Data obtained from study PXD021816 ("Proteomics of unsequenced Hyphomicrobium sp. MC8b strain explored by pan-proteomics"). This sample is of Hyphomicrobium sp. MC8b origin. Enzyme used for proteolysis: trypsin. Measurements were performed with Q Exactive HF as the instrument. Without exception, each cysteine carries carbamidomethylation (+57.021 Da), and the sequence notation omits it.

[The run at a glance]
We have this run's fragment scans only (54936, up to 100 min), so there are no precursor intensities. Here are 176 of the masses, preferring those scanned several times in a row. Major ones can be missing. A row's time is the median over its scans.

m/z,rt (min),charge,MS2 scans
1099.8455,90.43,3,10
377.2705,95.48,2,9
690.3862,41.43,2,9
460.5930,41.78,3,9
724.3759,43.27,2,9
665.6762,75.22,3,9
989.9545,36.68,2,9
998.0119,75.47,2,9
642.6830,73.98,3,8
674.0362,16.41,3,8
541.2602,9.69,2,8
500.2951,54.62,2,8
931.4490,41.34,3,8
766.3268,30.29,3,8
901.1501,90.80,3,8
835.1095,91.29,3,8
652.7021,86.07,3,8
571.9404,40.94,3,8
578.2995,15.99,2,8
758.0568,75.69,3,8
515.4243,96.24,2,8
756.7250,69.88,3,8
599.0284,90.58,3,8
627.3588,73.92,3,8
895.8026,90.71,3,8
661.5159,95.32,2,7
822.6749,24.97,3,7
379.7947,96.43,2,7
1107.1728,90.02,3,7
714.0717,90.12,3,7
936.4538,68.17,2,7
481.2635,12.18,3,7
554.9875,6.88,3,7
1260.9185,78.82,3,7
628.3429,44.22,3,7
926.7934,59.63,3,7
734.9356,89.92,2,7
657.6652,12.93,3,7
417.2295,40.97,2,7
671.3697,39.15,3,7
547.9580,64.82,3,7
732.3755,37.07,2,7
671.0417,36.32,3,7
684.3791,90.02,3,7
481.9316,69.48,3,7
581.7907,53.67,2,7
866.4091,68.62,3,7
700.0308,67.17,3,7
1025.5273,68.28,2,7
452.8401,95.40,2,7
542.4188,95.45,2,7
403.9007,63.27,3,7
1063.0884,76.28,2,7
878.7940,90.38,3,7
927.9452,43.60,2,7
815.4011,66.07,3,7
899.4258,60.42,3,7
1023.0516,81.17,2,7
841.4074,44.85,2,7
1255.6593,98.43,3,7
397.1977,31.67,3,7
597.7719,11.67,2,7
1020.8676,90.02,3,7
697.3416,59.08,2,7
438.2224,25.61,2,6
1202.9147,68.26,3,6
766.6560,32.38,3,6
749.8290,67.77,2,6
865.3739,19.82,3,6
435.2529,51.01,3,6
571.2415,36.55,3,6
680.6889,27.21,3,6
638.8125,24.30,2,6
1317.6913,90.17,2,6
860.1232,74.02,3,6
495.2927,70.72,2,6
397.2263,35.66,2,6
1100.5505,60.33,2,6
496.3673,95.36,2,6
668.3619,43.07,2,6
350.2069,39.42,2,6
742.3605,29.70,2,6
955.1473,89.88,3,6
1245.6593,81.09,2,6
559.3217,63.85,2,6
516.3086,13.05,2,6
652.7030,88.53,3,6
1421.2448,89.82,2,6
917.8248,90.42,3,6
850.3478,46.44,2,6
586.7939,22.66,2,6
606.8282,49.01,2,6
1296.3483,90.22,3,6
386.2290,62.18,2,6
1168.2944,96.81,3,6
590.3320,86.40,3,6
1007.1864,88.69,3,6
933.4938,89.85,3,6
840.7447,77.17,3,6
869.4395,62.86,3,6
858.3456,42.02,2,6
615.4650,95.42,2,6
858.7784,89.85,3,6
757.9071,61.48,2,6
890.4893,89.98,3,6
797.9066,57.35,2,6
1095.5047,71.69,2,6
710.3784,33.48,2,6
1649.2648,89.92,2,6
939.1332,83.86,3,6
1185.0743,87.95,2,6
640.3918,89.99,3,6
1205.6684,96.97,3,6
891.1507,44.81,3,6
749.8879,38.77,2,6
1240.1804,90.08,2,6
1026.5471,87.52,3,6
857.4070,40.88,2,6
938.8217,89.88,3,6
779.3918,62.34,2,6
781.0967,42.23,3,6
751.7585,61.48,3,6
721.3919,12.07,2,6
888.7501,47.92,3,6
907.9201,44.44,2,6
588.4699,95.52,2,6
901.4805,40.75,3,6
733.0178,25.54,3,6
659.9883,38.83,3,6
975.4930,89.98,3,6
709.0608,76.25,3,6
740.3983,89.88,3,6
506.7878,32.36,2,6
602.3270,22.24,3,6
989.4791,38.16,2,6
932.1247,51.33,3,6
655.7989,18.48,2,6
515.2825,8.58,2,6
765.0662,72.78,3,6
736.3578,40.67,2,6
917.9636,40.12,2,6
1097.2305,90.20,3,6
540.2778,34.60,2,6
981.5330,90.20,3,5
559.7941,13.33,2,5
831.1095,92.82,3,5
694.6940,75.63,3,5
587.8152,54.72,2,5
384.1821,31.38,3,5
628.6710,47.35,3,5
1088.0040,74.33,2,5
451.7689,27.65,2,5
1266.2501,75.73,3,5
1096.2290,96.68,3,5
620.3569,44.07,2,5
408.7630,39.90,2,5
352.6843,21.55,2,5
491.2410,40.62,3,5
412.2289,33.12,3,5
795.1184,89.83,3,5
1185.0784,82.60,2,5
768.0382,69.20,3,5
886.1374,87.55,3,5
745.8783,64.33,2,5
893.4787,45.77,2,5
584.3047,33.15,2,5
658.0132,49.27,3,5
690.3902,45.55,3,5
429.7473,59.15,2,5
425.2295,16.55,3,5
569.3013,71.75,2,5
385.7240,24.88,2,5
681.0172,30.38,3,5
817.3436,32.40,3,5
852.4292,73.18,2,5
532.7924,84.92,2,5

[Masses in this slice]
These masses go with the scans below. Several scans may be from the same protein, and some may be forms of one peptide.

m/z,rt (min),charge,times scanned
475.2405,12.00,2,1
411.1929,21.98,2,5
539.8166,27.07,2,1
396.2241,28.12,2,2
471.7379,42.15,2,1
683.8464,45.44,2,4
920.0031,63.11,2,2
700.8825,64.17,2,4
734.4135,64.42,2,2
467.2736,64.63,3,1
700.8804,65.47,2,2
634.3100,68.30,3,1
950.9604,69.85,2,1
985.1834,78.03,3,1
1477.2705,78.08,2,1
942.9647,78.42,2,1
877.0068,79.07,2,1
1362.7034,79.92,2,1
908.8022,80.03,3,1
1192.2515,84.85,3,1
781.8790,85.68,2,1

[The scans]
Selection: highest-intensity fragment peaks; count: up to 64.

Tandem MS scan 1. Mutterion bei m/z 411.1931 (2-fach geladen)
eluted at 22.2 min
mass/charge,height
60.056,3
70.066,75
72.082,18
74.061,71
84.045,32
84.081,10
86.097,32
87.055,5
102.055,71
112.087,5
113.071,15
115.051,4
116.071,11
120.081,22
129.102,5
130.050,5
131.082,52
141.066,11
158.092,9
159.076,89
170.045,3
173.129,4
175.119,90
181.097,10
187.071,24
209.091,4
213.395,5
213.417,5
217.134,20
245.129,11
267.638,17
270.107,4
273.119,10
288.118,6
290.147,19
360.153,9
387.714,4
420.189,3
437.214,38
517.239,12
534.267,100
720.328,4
Sequences that fit:
  TGEPFDR, almost certain
Assignments: 70.07 imm. P | 74.06 a1 | 84.05 imm. E-H2O | 102.06 imm. E | 112.09 imm. R-NH3 | 120.08 imm. F | 131.08 a2 | 141.07 b2-H2O | 158.09 y1-NH3 | 159.08 b2 | 175.12 y1 | 187.07 internal GE | 217.13 internal PF-CO | 245.13 internal PF | 267.64 y4++ | 270.11 b3-H2O | 273.12 y2-NH3 | 288.12 b3 | 290.15 y2 | 360.15 internal PFD | 420.19 y3-NH3 | 437.21 y3 | 517.24 y4-NH3 | 534.27 y4 | 720.33 y6

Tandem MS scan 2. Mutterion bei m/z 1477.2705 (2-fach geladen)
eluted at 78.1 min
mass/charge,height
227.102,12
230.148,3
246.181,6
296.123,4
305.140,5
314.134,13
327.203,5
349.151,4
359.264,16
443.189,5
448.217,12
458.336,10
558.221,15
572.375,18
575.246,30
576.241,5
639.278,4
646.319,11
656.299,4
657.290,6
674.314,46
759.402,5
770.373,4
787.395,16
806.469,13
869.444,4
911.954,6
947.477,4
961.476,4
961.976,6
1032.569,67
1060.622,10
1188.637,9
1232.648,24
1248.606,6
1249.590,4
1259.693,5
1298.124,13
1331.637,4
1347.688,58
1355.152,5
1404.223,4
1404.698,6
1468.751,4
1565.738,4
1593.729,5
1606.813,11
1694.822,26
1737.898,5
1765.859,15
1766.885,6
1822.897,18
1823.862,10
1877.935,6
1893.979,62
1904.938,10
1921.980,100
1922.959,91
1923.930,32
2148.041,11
Sequences that fit:
  TKVYEAIVRGDDAFEAGVPESFNVLVK, almost certain
Assignments: 227.10 internal PE | 230.15 b2 | 246.18 y2 | 296.12 internal PES-H2O | 314.13 internal PES | 327.20 internal NVL | 349.15 internal SFN | 359.26 y3 | 448.22 internal SFNV | 458.34 y4 | 572.38 y5 | 575.25 internal PESFN | 674.31 internal PESFNV | 759.40 y14-H2O++ | 806.47 y7 | 911.95 b17++ | 947.48 y18++ | 961.48 b18++ | 961.98 b18++ 13C | 1032.57 y9 | 1060.62 b9 | 1232.65 b11 | 1248.61 b23++ | 1259.69 y12 | 1298.12 b24++ | 1347.69 b12 | 1404.22 b26++ | 1468.75 precursor-NH3++ | 1694.82 b15 | 1765.86 b16 | 1822.90 b17 | 1904.94 b18-NH3 | 1921.98 b18 | 2148.04 b20

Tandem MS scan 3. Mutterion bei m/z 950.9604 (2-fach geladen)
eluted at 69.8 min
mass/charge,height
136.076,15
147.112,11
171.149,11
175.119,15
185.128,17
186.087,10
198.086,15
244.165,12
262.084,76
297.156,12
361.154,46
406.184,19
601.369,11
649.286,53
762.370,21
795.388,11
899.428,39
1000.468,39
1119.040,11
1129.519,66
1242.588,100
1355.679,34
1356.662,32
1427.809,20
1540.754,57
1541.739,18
Sequences that fit:
  M[Oxidation]NVGQILETHLGWACR, almost certain
Assignments: 175.12 y1 | 186.09 internal GQ | 198.09 b2-CH4SO | 262.08 b2 | 297.16 b3-CH4SO | 361.15 b3 | 406.18 y3 | 649.29 y5 | 762.37 y6 | 899.43 y7 | 1000.47 y8 | 1129.52 y9 | 1242.59 y10 | 1355.68 y11 | 1540.75 y13

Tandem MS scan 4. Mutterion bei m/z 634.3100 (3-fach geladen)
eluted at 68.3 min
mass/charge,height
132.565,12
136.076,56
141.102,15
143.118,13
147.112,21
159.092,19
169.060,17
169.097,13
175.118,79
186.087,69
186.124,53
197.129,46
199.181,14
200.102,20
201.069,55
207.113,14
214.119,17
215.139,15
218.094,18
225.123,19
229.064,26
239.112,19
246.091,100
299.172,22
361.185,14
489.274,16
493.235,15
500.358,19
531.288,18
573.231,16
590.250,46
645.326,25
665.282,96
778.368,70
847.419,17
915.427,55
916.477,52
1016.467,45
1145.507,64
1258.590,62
Sequences that fit:
  MNVGQILETHLGW[Oxidation]ACR, more likely than not
Assignments: 159.09 imm. W | 175.12 y1 | 186.09 internal GQ | 186.12 internal NV-CO | 214.12 internal NV | 218.09 a2 | 229.06 b2-NH3 | 239.11 internal TH | 246.09 b2 | 299.17 internal GQI | 590.25 y4-H2O | 665.28 y5 | 778.37 y6 | 915.43 y7 | 1016.47 y8 | 1145.51 y9 | 1258.59 y10

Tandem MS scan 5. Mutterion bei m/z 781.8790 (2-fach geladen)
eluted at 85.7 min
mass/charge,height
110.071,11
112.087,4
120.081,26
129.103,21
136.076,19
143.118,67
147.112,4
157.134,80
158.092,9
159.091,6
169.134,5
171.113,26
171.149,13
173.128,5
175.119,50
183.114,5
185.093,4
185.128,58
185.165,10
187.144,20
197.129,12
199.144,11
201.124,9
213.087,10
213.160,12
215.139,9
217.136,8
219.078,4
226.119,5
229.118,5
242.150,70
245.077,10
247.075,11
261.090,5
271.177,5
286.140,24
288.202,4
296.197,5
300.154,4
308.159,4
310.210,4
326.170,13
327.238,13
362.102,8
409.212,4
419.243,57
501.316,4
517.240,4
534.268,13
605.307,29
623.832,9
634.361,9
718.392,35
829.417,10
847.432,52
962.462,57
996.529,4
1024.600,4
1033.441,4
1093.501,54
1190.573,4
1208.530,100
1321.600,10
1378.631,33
Sequences that fit:
  AIGIDMDELADMIR, almost certain
Assignments: 112.09 imm. R-NH3 | 143.12 internal IG-CO | 157.13 a2 | 158.09 y1-NH3 | 171.11 internal IG | 175.12 y1 | 185.13 b2 | 201.12 internal ID-CO | 219.08 internal DM-CO | 229.12 internal ID | 242.15 b3 | 245.08 internal DE | 247.08 internal DM | 271.18 y2-NH3 | 286.14 internal GID | 288.20 y2 | 300.15 internal LAD | 362.10 internal DMD | 419.24 y3 | 517.24 y4-NH3 | 534.27 y4 | 605.31 y5 | 718.39 y6 | 829.42 y7-H2O | 847.43 y7 | 962.46 y8 | 1093.50 y9 | 1208.53 y10 | 1321.60 y11 | 1378.63 y12

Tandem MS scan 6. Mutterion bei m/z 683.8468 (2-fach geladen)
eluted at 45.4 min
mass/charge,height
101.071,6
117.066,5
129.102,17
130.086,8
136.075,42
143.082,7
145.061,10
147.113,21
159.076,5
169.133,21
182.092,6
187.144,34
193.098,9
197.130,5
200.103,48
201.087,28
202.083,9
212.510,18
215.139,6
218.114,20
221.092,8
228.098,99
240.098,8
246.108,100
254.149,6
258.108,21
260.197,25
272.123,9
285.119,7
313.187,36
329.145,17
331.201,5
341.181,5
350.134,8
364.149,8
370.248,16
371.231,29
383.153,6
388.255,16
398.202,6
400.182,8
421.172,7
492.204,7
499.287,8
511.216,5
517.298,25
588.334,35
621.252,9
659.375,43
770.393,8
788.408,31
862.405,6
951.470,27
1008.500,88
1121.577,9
Sequences that fit: unknown

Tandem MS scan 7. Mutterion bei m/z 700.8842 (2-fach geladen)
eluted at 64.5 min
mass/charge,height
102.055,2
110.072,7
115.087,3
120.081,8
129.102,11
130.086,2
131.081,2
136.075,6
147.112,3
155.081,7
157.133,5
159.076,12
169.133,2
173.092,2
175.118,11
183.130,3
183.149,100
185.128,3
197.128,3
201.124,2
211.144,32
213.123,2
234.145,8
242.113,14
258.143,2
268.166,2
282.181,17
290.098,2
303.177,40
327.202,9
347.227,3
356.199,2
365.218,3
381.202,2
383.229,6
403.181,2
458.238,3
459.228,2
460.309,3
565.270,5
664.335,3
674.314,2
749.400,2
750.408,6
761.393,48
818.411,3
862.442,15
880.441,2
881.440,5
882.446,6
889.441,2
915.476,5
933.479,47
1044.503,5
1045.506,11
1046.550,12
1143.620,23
Sequences that fit:
  TGVPIATPVFDGAR, highly likely
Assignments: 120.08 imm. F | 131.08 a2 | 155.08 internal AT-H2O | 157.13 internal IA-CO | 159.08 b2 | 169.13 internal VP-CO | 173.09 internal AT | 175.12 y1 | 183.15 internal PI-CO | 185.13 internal IA | 197.13 internal VP | 211.14 internal PI | 258.14 b3 | 282.18 internal PIA | 303.18 y3 | 381.20 y7++ | 383.23 internal PIAT | 458.24 y9-H2O++ | 565.27 y5 | 664.34 y6 | 761.39 y7 | 862.44 y8 | 915.48 y9-H2O | 933.48 y9 | 1046.55 y10 | 1143.62 y11

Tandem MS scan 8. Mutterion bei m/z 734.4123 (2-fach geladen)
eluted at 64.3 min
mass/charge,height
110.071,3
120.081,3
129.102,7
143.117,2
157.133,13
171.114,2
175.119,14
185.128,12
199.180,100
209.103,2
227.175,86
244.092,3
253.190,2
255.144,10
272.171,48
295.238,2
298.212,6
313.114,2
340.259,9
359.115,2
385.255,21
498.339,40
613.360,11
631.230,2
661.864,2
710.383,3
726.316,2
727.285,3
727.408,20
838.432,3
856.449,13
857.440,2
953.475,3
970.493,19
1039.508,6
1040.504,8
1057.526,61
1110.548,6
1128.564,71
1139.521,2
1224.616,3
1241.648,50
Sequences that fit:
  LIIASNENDILPR, almost certain
Assignments: 157.13 internal IA-CO | 175.12 y1 | 185.13 internal IA | 199.18 a2 | 227.18 b2 | 244.09 internal NE | 255.14 y2-NH3 | 272.17 y2 | 298.21 internal IIA | 340.26 b3 | 385.26 y3 | 498.34 y4 | 613.36 y5 | 710.38 y6-NH3 | 727.41 y6 | 838.43 b8-NH3 | 856.45 y7 | 1039.51 y9-H2O | 1040.50 y9-NH3 | 1057.53 y9 | 1110.55 y10-H2O | 1128.56 y10 | 1224.62 y11-NH3 | 1241.65 y11

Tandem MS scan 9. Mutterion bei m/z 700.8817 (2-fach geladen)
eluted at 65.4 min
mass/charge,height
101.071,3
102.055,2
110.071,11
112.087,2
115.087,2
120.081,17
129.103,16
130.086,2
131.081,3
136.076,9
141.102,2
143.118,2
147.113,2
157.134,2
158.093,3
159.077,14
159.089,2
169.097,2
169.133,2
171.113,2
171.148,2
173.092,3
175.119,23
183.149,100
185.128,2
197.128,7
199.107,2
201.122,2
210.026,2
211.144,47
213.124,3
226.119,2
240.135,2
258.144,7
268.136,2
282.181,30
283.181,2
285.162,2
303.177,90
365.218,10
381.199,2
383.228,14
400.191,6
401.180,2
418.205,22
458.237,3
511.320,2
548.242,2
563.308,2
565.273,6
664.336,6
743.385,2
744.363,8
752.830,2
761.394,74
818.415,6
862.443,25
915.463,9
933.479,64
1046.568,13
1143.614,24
Same precursor as scan 7. Recurring here: scan 7's y5, y6, y7, y7++, y8, y9, y10 and y11.
Sequences that fit:
  TGVPIATPVFDGAR, almost certain
Assignments: 112.09 imm. R-NH3 | 120.08 imm. F | 131.08 a2 | 157.13 internal IA-CO | 158.09 y1-NH3 | 159.08 b2 | 169.13 internal VP-CO | 171.11 internal TP-CO | 173.09 internal AT | 175.12 y1 | 183.15 internal PI-CO | 185.13 internal IA | 197.13 internal VP | 199.11 internal TP | 211.14 internal PI | 240.14 b3-H2O | 258.14 b3 | 282.18 internal PIA | 303.18 y3 | 381.20 y7++ | 383.23 internal PIAT | 400.19 y4-H2O | 401.18 y4-NH3 | 418.21 y4 | 458.24 y9-H2O++ | 548.24 y5-NH3 | 563.31 y11-H2O++ | 565.27 y5 | 664.34 y6 | 743.39 y7-H2O | 744.36 y7-NH3 | 761.39 y7 | 862.44 y8 | 915.46 y9-H2O | 933.48 y9 | 1046.57 y10 | 1143.61 y11

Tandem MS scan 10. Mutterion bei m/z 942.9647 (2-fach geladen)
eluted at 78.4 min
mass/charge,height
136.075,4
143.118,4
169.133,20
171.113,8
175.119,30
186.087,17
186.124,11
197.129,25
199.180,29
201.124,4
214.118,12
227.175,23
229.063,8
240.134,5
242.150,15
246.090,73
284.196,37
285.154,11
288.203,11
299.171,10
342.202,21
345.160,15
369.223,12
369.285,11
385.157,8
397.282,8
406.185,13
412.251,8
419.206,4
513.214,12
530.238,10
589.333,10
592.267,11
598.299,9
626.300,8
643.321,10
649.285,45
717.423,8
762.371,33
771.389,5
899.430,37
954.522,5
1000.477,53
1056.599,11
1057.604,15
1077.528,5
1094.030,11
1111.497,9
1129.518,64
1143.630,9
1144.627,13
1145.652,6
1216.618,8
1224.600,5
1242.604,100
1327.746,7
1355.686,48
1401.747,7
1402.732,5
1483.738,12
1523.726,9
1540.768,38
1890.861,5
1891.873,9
Relative to scan 3, this peptide measures about 15.99 Da lighter. The peaks in common include that scan's y5, y6, y7, y8, y9, y10, y11 and y13. Moved by the same mass: scan 3's b2 to 246.09, b3 to 345.16.
Sequences that fit:
  MNVGQILETHLGWACR, almost certain
Assignments: 143.12 internal LG-CO | 171.11 internal LG | 175.12 y1 | 186.09 internal GQ | 186.12 internal NV-CO | 199.18 internal IL-CO | 214.12 internal NV | 227.18 internal IL | 229.06 b2-NH3 | 242.15 internal QI | 246.09 b2 | 285.15 internal VGQ | 299.17 internal GQI | 345.16 b3 | 385.16 b4-NH3 | 406.19 y3 | 513.21 b5-NH3 | 530.24 b5 | 592.27 y4 | 626.30 b6-NH3 | 643.32 b6 | 649.29 y5 | 762.37 y6 | 899.43 y7 | 1000.48 y8 | 1129.52 y9 | 1224.60 y10-H2O | 1242.60 y10 | 1355.69 y11 | 1483.74 y12 | 1540.77 y13

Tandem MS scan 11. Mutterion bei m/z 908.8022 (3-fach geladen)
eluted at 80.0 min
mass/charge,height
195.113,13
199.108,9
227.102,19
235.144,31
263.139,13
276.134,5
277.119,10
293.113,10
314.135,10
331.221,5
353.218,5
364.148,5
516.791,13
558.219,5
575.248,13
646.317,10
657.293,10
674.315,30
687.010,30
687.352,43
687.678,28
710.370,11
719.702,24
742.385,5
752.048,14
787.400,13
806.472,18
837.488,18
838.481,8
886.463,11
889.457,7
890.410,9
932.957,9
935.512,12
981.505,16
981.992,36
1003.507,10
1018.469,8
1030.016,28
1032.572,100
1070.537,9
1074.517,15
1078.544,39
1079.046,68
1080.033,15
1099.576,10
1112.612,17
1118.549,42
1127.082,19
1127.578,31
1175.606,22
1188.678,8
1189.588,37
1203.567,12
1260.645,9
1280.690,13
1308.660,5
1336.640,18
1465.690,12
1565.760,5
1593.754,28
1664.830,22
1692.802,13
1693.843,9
Against scan 2, this peptide measures about 229.14 Da lighter. The peaks in common include scan 2's y7 and y9. Shifted by that mass: that scan's b11 to 1003.51 (b9 here), b12 to 1118.55 (b10 here), b15 to 1465.69 (b13 here), b17 to 1593.75 (b15 here).
Sequences that fit:
  VYEAIVRGDDAFEAGVPESFNVLVK, highly likely
Assignments: 235.14 a2 | 263.14 b2 | 314.14 internal PES | 364.15 internal YEA | 516.79 y9++ | 575.25 internal PESFN | 674.32 internal PESFNV | 806.47 y7 | 935.51 y8 | 1003.51 b9 | 1032.57 y9 | 1118.55 b10 | 1188.68 y11 | 1189.59 b11 | 1308.66 a12 | 1336.64 b12 | 1465.69 b13 | 1565.76 a15 | 1593.75 b15 | 1664.83 a16 | 1692.80 b16

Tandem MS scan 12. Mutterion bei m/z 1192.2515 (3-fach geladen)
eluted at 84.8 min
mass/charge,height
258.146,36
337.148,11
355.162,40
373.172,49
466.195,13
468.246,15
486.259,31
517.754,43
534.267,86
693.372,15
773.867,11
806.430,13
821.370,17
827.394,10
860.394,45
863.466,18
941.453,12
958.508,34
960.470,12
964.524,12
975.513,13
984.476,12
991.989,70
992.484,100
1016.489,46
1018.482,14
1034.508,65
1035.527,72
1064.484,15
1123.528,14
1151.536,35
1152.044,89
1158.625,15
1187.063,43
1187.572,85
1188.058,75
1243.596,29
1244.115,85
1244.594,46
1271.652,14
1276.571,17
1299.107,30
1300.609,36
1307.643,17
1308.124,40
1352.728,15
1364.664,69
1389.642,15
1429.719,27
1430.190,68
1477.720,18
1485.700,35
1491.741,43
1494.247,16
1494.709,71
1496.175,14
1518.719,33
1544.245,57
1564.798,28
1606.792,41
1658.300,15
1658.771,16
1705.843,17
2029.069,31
Sequences that fit:
  EKDIVDM[Oxidation]LQLAGFDTSGQVTLFDGRTGEPFDR at M+1, more likely than not
  EKDIVDM[Oxidation]LQ[Deamidated]LAGFDTSGQVTLFDGRTGEPFDR, less likely
Assignments, assuming the first: 258.15 b2 | 355.16 b3-H2O | 373.17 b3 | 468.25 b4-H2O | 486.26 b4 | 517.75 y9++ | 534.27 y4 | 821.37 y7 | 941.45 y17++ | 960.47 b8 | 991.99 y18++ | 992.48 y18++ 13C | 1016.49 y9-H2O | 1034.51 y9 | 1151.54 y21++ | 1152.04 y21++ 13C | 1187.06 y22++ | 1187.57 y22++ 13C | 1243.60 y23++ | 1299.11 b24++ | 1307.64 y24++ | 1658.77 y30++

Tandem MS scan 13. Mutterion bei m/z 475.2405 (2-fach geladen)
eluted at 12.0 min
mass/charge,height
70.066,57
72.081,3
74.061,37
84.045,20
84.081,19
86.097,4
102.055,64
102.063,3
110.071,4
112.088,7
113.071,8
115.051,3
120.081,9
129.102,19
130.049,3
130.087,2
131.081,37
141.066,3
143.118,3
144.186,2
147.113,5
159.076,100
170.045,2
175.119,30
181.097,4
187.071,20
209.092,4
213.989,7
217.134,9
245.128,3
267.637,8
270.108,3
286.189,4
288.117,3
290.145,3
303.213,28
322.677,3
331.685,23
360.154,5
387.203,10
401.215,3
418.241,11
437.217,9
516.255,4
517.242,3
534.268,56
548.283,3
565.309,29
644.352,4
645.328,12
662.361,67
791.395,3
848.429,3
Compared with scan 1, the neutral mass is about 128.09 Da heavier. Shared peaks include that scan's b2 and b3. Moved by the same mass, divided by the ion's charge: that scan's y1 to 303.21 (y2 here), y2 to 418.24 (y3 here), y3 to 565.31 (y4 here), y4 to 662.36 (y5 here), y4++ to 331.69 (y5++ here).
Sequences that fit:
  TGEPFDRK, almost certain
Assignments: 70.07 imm. P | 74.06 a1 | 84.05 imm. E-H2O | 84.08 imm. K-NH3 | 102.06 imm. E | 112.09 imm. R-NH3 | 120.08 imm. F | 129.10 y1-H2O | 130.09 y1-NH3 | 131.08 a2 | 141.07 b2-H2O | 147.11 y1 | 159.08 b2 | 187.07 internal GE | 217.13 internal PF-CO | 245.13 internal PF | 270.11 b3-H2O | 286.19 y2-NH3 | 288.12 b3 | 303.21 y2 | 322.68 y5-H2O++ | 331.69 y5++ | 360.15 internal PFD | 387.20 y6-H2O++ | 401.22 y3-NH3 | 418.24 y3 | 516.26 internal PFDR | 548.28 y4-NH3 | 565.31 y4 | 644.35 y5-H2O | 645.33 y5-NH3 | 662.36 y5 | 791.40 y6 | 848.43 y7

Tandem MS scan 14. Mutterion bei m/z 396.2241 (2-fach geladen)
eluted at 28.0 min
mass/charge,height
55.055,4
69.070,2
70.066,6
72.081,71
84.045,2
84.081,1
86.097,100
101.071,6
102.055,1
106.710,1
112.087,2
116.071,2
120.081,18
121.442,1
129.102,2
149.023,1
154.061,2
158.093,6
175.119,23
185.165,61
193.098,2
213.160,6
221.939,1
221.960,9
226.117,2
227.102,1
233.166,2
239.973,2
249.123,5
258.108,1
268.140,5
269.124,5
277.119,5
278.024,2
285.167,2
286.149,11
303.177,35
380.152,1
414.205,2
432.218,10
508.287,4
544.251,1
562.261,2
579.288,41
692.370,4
Sequences that fit:
  VLEFAGR, less likely
  VLFEAGR, less likely
Assignments, assuming the first: 72.08 imm. V | 84.05 imm. E-H2O | 86.10 imm. L/I | 102.06 imm. E | 112.09 imm. R-NH3 | 120.08 imm. F | 158.09 y1-NH3 | 175.12 y1 | 185.17 a2 | 213.16 b2 | 249.12 internal EF-CO | 277.12 internal EF | 285.17 y3-H2O | 286.15 y3-NH3 | 303.18 y3 | 562.26 y5-NH3 | 579.29 y5 | 692.37 y6

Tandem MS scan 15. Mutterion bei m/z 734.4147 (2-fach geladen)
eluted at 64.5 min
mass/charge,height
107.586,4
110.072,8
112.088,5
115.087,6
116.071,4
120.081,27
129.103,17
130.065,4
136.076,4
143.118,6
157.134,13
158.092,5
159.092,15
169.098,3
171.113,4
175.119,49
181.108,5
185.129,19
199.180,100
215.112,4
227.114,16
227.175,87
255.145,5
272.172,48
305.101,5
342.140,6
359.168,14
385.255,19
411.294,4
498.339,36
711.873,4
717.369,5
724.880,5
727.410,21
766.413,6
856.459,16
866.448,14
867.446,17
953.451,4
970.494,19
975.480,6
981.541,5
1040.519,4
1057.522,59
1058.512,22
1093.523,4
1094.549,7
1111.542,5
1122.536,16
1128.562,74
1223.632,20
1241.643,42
Same precursor as scan 8 and at about the same time. Shared peaks include scan 8's y2, y3, y4, y6, y7, y9, y10 and y11.
Sequences that fit:
  LIIASNENDILPR, almost certain
Assignments: 112.09 imm. R-NH3 | 157.13 internal IA-CO | 158.09 y1-NH3 | 175.12 y1 | 185.13 internal IA | 199.18 a2 | 227.18 b2 | 255.15 y2-NH3 | 272.17 y2 | 385.26 y3 | 411.29 b4 | 498.34 y4 | 727.41 y6 | 856.46 y7 | 953.45 b9-NH3 | 970.49 b9 | 1057.52 y9 | 1111.54 y10-NH3 | 1128.56 y10 | 1223.63 y11-H2O | 1241.64 y11

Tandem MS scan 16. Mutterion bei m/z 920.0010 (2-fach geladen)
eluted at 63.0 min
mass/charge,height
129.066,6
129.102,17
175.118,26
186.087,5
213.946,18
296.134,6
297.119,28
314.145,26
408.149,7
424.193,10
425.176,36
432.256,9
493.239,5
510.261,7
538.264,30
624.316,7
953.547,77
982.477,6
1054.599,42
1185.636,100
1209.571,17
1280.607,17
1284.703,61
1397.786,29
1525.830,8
Sequences that fit:
  QGQQLVMTPQLQQAIR, almost certain
Assignments: 175.12 y1 | 186.09 b2 | 296.13 b3-H2O | 297.12 b3-NH3 | 314.15 b3 | 424.19 b4-H2O | 425.18 b4-NH3 | 538.26 b5-NH3 | 953.55 y8 | 1054.60 y9 | 1185.64 y10 | 1284.70 y11 | 1397.79 y12

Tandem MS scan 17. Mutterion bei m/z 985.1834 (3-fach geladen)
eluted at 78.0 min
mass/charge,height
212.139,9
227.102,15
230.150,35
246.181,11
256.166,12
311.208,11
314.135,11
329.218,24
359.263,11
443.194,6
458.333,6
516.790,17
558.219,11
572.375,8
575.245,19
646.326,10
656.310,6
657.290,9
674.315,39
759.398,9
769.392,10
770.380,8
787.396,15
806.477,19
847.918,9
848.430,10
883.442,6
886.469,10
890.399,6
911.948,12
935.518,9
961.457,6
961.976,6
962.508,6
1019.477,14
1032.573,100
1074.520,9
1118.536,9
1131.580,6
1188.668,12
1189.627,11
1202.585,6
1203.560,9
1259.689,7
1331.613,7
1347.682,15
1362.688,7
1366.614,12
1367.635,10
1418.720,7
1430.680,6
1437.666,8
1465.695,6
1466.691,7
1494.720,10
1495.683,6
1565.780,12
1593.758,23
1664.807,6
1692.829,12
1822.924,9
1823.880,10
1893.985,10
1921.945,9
The same neutral mass as scan 2, at another charge and at about the same time. Recurring here: that scan's b18, y2, y3, y4, y5, y7, y9 and y12.
Sequences that fit:
  TKVYEAIVRGDDAFEAGVPESFNVLVK, almost certain
Assignments: 212.14 b2-H2O | 227.10 internal PE | 230.15 b2 | 246.18 y2 | 311.21 b3-H2O | 314.14 internal PES | 329.22 b3 | 359.26 y3 | 458.33 y4 | 516.79 y9++ | 572.38 y5 | 575.25 internal PESFN | 674.32 internal PESFNV | 759.40 y14-H2O++ | 806.48 y7 | 847.92 b15++ | 883.44 b16++ | 911.95 b17++ | 935.52 y8 | 1032.57 y9 | 1074.52 b20++ | 1131.58 y21++ | 1188.67 y11 | 1259.69 y12 | 1347.68 b12 | 1362.69 y25++ | 1418.72 b13 | 1565.78 b14 | 1822.92 b17 | 1921.95 b18

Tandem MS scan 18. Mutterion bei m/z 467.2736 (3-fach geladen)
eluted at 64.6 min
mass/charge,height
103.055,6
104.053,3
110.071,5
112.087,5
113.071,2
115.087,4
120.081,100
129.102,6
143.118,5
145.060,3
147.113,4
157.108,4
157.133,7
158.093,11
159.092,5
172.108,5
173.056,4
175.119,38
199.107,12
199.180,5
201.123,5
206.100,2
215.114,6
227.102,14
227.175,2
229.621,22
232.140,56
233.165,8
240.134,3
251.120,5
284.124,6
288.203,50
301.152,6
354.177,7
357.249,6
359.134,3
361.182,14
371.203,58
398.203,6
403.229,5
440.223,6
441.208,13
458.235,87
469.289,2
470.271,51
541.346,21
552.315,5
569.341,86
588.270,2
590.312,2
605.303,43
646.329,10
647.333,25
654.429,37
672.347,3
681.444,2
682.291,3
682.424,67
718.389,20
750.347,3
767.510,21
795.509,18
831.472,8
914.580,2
Sequences that fit:
  RVDVVILFPEGR, almost certain
Assignments: 112.09 imm. R-NH3 | 120.08 b2-NH3++ | 157.11 y1-H2O | 158.09 y1-NH3 | 175.12 y1 | 199.11 internal PE-CO | 199.18 internal IL-CO | 215.11 y2-NH3 | 227.10 internal PE | 227.18 internal IL | 229.62 y4++ | 232.14 y2 | 284.12 internal PEG | 354.18 b3-NH3 | 361.18 y3 | 371.20 b3 | 440.22 y4-H2O | 441.21 y4-NH3 | 458.24 y4 | 470.27 b4 | 541.35 a5 | 552.32 b5-NH3 | 569.34 b5 | 605.30 y5 | 654.43 a6 | 682.42 b6 | 718.39 y6 | 767.51 a7 | 795.51 b7 | 831.47 y7

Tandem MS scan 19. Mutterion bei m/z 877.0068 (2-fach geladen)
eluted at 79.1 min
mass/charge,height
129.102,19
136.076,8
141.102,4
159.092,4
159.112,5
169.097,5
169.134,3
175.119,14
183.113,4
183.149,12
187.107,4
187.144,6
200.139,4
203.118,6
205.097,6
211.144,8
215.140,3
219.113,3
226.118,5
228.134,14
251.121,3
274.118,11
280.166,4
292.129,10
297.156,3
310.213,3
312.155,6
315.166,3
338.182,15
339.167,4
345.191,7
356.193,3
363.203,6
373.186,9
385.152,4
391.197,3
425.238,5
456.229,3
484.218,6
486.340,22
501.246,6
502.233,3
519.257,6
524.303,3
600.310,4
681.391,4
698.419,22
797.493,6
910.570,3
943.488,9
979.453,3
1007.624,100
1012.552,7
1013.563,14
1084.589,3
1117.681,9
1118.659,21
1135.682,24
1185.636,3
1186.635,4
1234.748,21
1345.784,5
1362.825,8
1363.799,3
Sequences that fit:
  FGSVQLQPVVPDVIVR, almost certain
Assignments: 175.12 y1 | 205.10 b2 | 274.12 b3-H2O | 292.13 b3 | 297.16 internal SVQ-H2O | 312.16 internal VPD | 315.17 internal SVQ | 363.20 a4 | 373.19 b4-H2O | 391.20 b4 | 425.24 internal PDVI | 486.34 y4 | 501.25 b5-H2O | 502.23 b5-NH3 | 519.26 b5 | 681.39 y6-NH3 | 698.42 y6 | 797.49 y7 | 1234.75 y11 | 1345.78 y12-NH3

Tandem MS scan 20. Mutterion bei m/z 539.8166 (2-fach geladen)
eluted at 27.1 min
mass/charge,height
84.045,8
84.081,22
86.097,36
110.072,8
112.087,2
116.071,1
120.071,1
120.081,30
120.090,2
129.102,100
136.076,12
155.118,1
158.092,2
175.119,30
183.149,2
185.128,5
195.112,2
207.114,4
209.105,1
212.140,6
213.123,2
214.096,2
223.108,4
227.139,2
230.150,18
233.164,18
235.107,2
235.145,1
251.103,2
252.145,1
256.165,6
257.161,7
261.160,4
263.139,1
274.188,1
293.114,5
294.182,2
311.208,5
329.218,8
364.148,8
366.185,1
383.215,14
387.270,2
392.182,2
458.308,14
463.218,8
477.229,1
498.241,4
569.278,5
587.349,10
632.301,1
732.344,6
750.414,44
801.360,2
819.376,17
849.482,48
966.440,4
Sequences that fit:
  TKVYEAIVR, almost certain
Assignments: 84.05 imm. E-H2O | 84.08 imm. K-NH3 | 86.10 imm. L/I | 112.09 imm. R-NH3 | 136.08 imm. Y | 158.09 y1-NH3 | 175.12 y1 | 185.13 internal AI | 212.14 b2-H2O | 213.12 b2-NH3 | 230.15 b2 | 235.15 internal VY-CO | 257.16 y2-NH3 | 263.14 internal VY | 274.19 y2 | 293.11 internal YE | 294.18 y5++ | 311.21 b3-H2O | 329.22 b3 | 364.15 internal YEA | 387.27 y3 | 392.18 internal VYE | 458.31 y4 | 463.22 internal VYEA | 587.35 y5 | 750.41 y6 | 849.48 y7
Probably mixed in: IFSYADAHR, 2+, precursor 540.27. Ions: 261.16 b2 | 383.22 y3 | 498.24 y4 | 569.28 y5 | 732.34 y6 | 819.38 y7 | 966.44 y8

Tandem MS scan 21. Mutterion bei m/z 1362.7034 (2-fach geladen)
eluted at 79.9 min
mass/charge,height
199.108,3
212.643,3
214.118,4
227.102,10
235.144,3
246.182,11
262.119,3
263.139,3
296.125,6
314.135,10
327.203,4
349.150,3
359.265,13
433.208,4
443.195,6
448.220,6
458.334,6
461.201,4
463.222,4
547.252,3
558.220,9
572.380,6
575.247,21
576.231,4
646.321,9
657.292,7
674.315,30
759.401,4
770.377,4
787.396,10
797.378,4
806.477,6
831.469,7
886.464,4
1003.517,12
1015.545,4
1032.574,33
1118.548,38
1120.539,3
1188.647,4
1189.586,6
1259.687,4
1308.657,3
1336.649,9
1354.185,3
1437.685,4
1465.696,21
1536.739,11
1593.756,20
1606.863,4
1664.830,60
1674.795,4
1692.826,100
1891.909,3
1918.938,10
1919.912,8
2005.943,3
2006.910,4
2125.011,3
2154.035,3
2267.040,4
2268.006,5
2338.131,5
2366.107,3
Same neutral mass as scan 11, in a different charge state and at about the same time. Recurring here: scan 11's b10, b11, b12, b13, b15, b16, y7 and y9.
Sequences that fit:
  VYEAIVRGDDAFEAGVPESFNVLVK, almost certain
Assignments: 199.11 internal PE-CO | 214.12 internal NV | 227.10 internal PE | 235.14 a2 | 246.18 y2 | 262.12 internal FN | 263.14 b2 | 296.13 internal PES-H2O | 314.14 internal PES | 327.20 internal NVL | 349.15 internal SFN | 359.27 y3 | 448.22 internal SFNV | 458.33 y4 | 461.20 internal PESF | 463.22 b4 | 572.38 y5 | 575.25 internal PESFN | 674.32 internal PESFNV | 759.40 y14-H2O++ | 797.38 b15++ | 806.48 y7 | 831.47 b7 | 1003.52 b9 | 1015.55 y9-NH3 | 1032.57 y9 | 1118.55 b10 | 1188.65 y11 | 1189.59 b11 | 1259.69 y12 | 1308.66 a12 | 1336.65 b12 | 1354.19 precursor-NH3++ | 1465.70 b13 | 1536.74 b14 | 1593.76 b15 | 1606.86 y15 | 1664.83 a16 | 1674.80 b16-H2O | 1692.83 b16 | 1918.94 b18 | 2005.94 b19 | 2267.04 b21 | 2338.13 a22 | 2366.11 b22

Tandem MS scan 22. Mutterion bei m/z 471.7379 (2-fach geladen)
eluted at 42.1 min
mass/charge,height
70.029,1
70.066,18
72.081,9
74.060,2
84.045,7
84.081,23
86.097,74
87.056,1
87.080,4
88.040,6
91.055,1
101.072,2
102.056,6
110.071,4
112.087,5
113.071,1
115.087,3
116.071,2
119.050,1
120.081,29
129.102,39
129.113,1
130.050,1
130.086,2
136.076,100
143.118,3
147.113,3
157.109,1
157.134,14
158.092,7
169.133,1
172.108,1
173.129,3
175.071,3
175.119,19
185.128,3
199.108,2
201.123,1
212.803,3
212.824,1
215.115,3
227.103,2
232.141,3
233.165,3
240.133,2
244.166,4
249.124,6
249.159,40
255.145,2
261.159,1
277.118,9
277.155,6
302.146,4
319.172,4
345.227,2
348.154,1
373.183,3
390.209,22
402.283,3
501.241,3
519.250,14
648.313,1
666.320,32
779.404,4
Sequences that fit:
  YLFEASGR, almost certain
Assignments: 84.05 imm. E-H2O | 86.10 imm. L/I | 102.06 imm. E | 112.09 imm. R-NH3 | 120.08 imm. F | 129.11 imm. R | 136.08 imm. Y | 157.11 y1-H2O | 158.09 y1-NH3 | 175.12 y1 | 215.12 y2-NH3 | 232.14 y2 | 233.17 internal LF-CO | 249.12 internal FE-CO | 249.16 a2 | 261.16 internal LF | 277.12 internal FE | 277.16 b2 | 302.15 y3-NH3 | 319.17 y3 | 348.15 internal FEA | 373.18 y4-NH3 | 390.21 y4 | 501.24 y5-H2O | 519.25 y5 | 648.31 y6-H2O | 666.32 y6 | 779.40 y7

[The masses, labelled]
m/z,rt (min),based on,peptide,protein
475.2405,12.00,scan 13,TGEPFDRK,rpoB
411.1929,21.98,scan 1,TGEPFDR,rpoB
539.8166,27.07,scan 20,TKVYEAIVR,rpoB
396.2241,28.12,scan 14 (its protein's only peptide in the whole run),VLEFAGR (only a guess),"Pilus assembly protein CpaD (A0A1I7MVL2), if the peptide is right (rests on one peptide)"
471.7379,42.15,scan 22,YLFEASGR,Threonine synthase (A0A1I7NQL9)
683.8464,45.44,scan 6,not assigned,-
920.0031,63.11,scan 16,QGQQLVMTPQLQQAIR,RNA polymerase sigma-54 factor (A0A1I7MUA6)
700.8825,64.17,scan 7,TGVPIATPVFDGAR,rpoB
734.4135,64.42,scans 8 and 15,LIIASNENDILPR,Threonine synthase (A0A1I7NQL9)
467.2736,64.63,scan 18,RVDVVILFPEGR,Threonine synthase (A0A1I7NQL9)
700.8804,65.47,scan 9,TGVPIATPVFDGAR,rpoB
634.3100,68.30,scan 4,MNVGQILETHLGW[Oxidation]ACR (uncertain),"rpoB, if the peptide is right"
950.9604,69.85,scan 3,M[Oxidation]NVGQILETHLGWACR,rpoB
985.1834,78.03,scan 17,TKVYEAIVRGDDAFEAGVPESFNVLVK,rpoB
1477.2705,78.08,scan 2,TKVYEAIVRGDDAFEAGVPESFNVLVK,rpoB
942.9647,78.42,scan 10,MNVGQILETHLGWACR,rpoB
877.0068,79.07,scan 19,FGSVQLQPVVPDVIVR,RNA polymerase sigma-54 factor (A0A1I7MUA6)
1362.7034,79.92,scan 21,VYEAIVRGDDAFEAGVPESFNVLVK,rpoB
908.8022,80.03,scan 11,VYEAIVRGDDAFEAGVPESFNVLVK,rpoB
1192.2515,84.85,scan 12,EKDIVDM[Oxidation]LQLAGFDTSGQVTLFDGRTGEPFDR at M+1 (uncertain),rpoB
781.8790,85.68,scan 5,AIGIDMDELADMIR,RNA polymerase sigma-54 factor (A0A1I7MUA6)

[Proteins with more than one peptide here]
- Scans 1, 2, 3, 7, 9, 10, 11, 12, 13, 17, 20 and 21: 8 peptides of DNA-directed RNA polymerase subunit beta (rpoB, N0BCF3, Hyphomicrobium denitrificans). These scans cover residues 1128-1143, 1195-1241 and 1319-1345 of its 1383 residues. Scan 4 may belong here too.
- Scans 5, 16 and 19: 3 peptides of RNA polymerase sigma-54 factor (SAMN04488557_0275, A0A1I7MUA6, Hyphomicrobium facile). These scans cover residues 11-26, 257-270 and 283-298 of its 509 residues.
- Scans 8, 15, 18 and 22: 3 peptides of Threonine synthase (SAMN04488557_2877, A0A1I7NQL9, Hyphomicrobium facile). These scans cover residues 157-168, 276-288 and 319-326 of its 464 residues.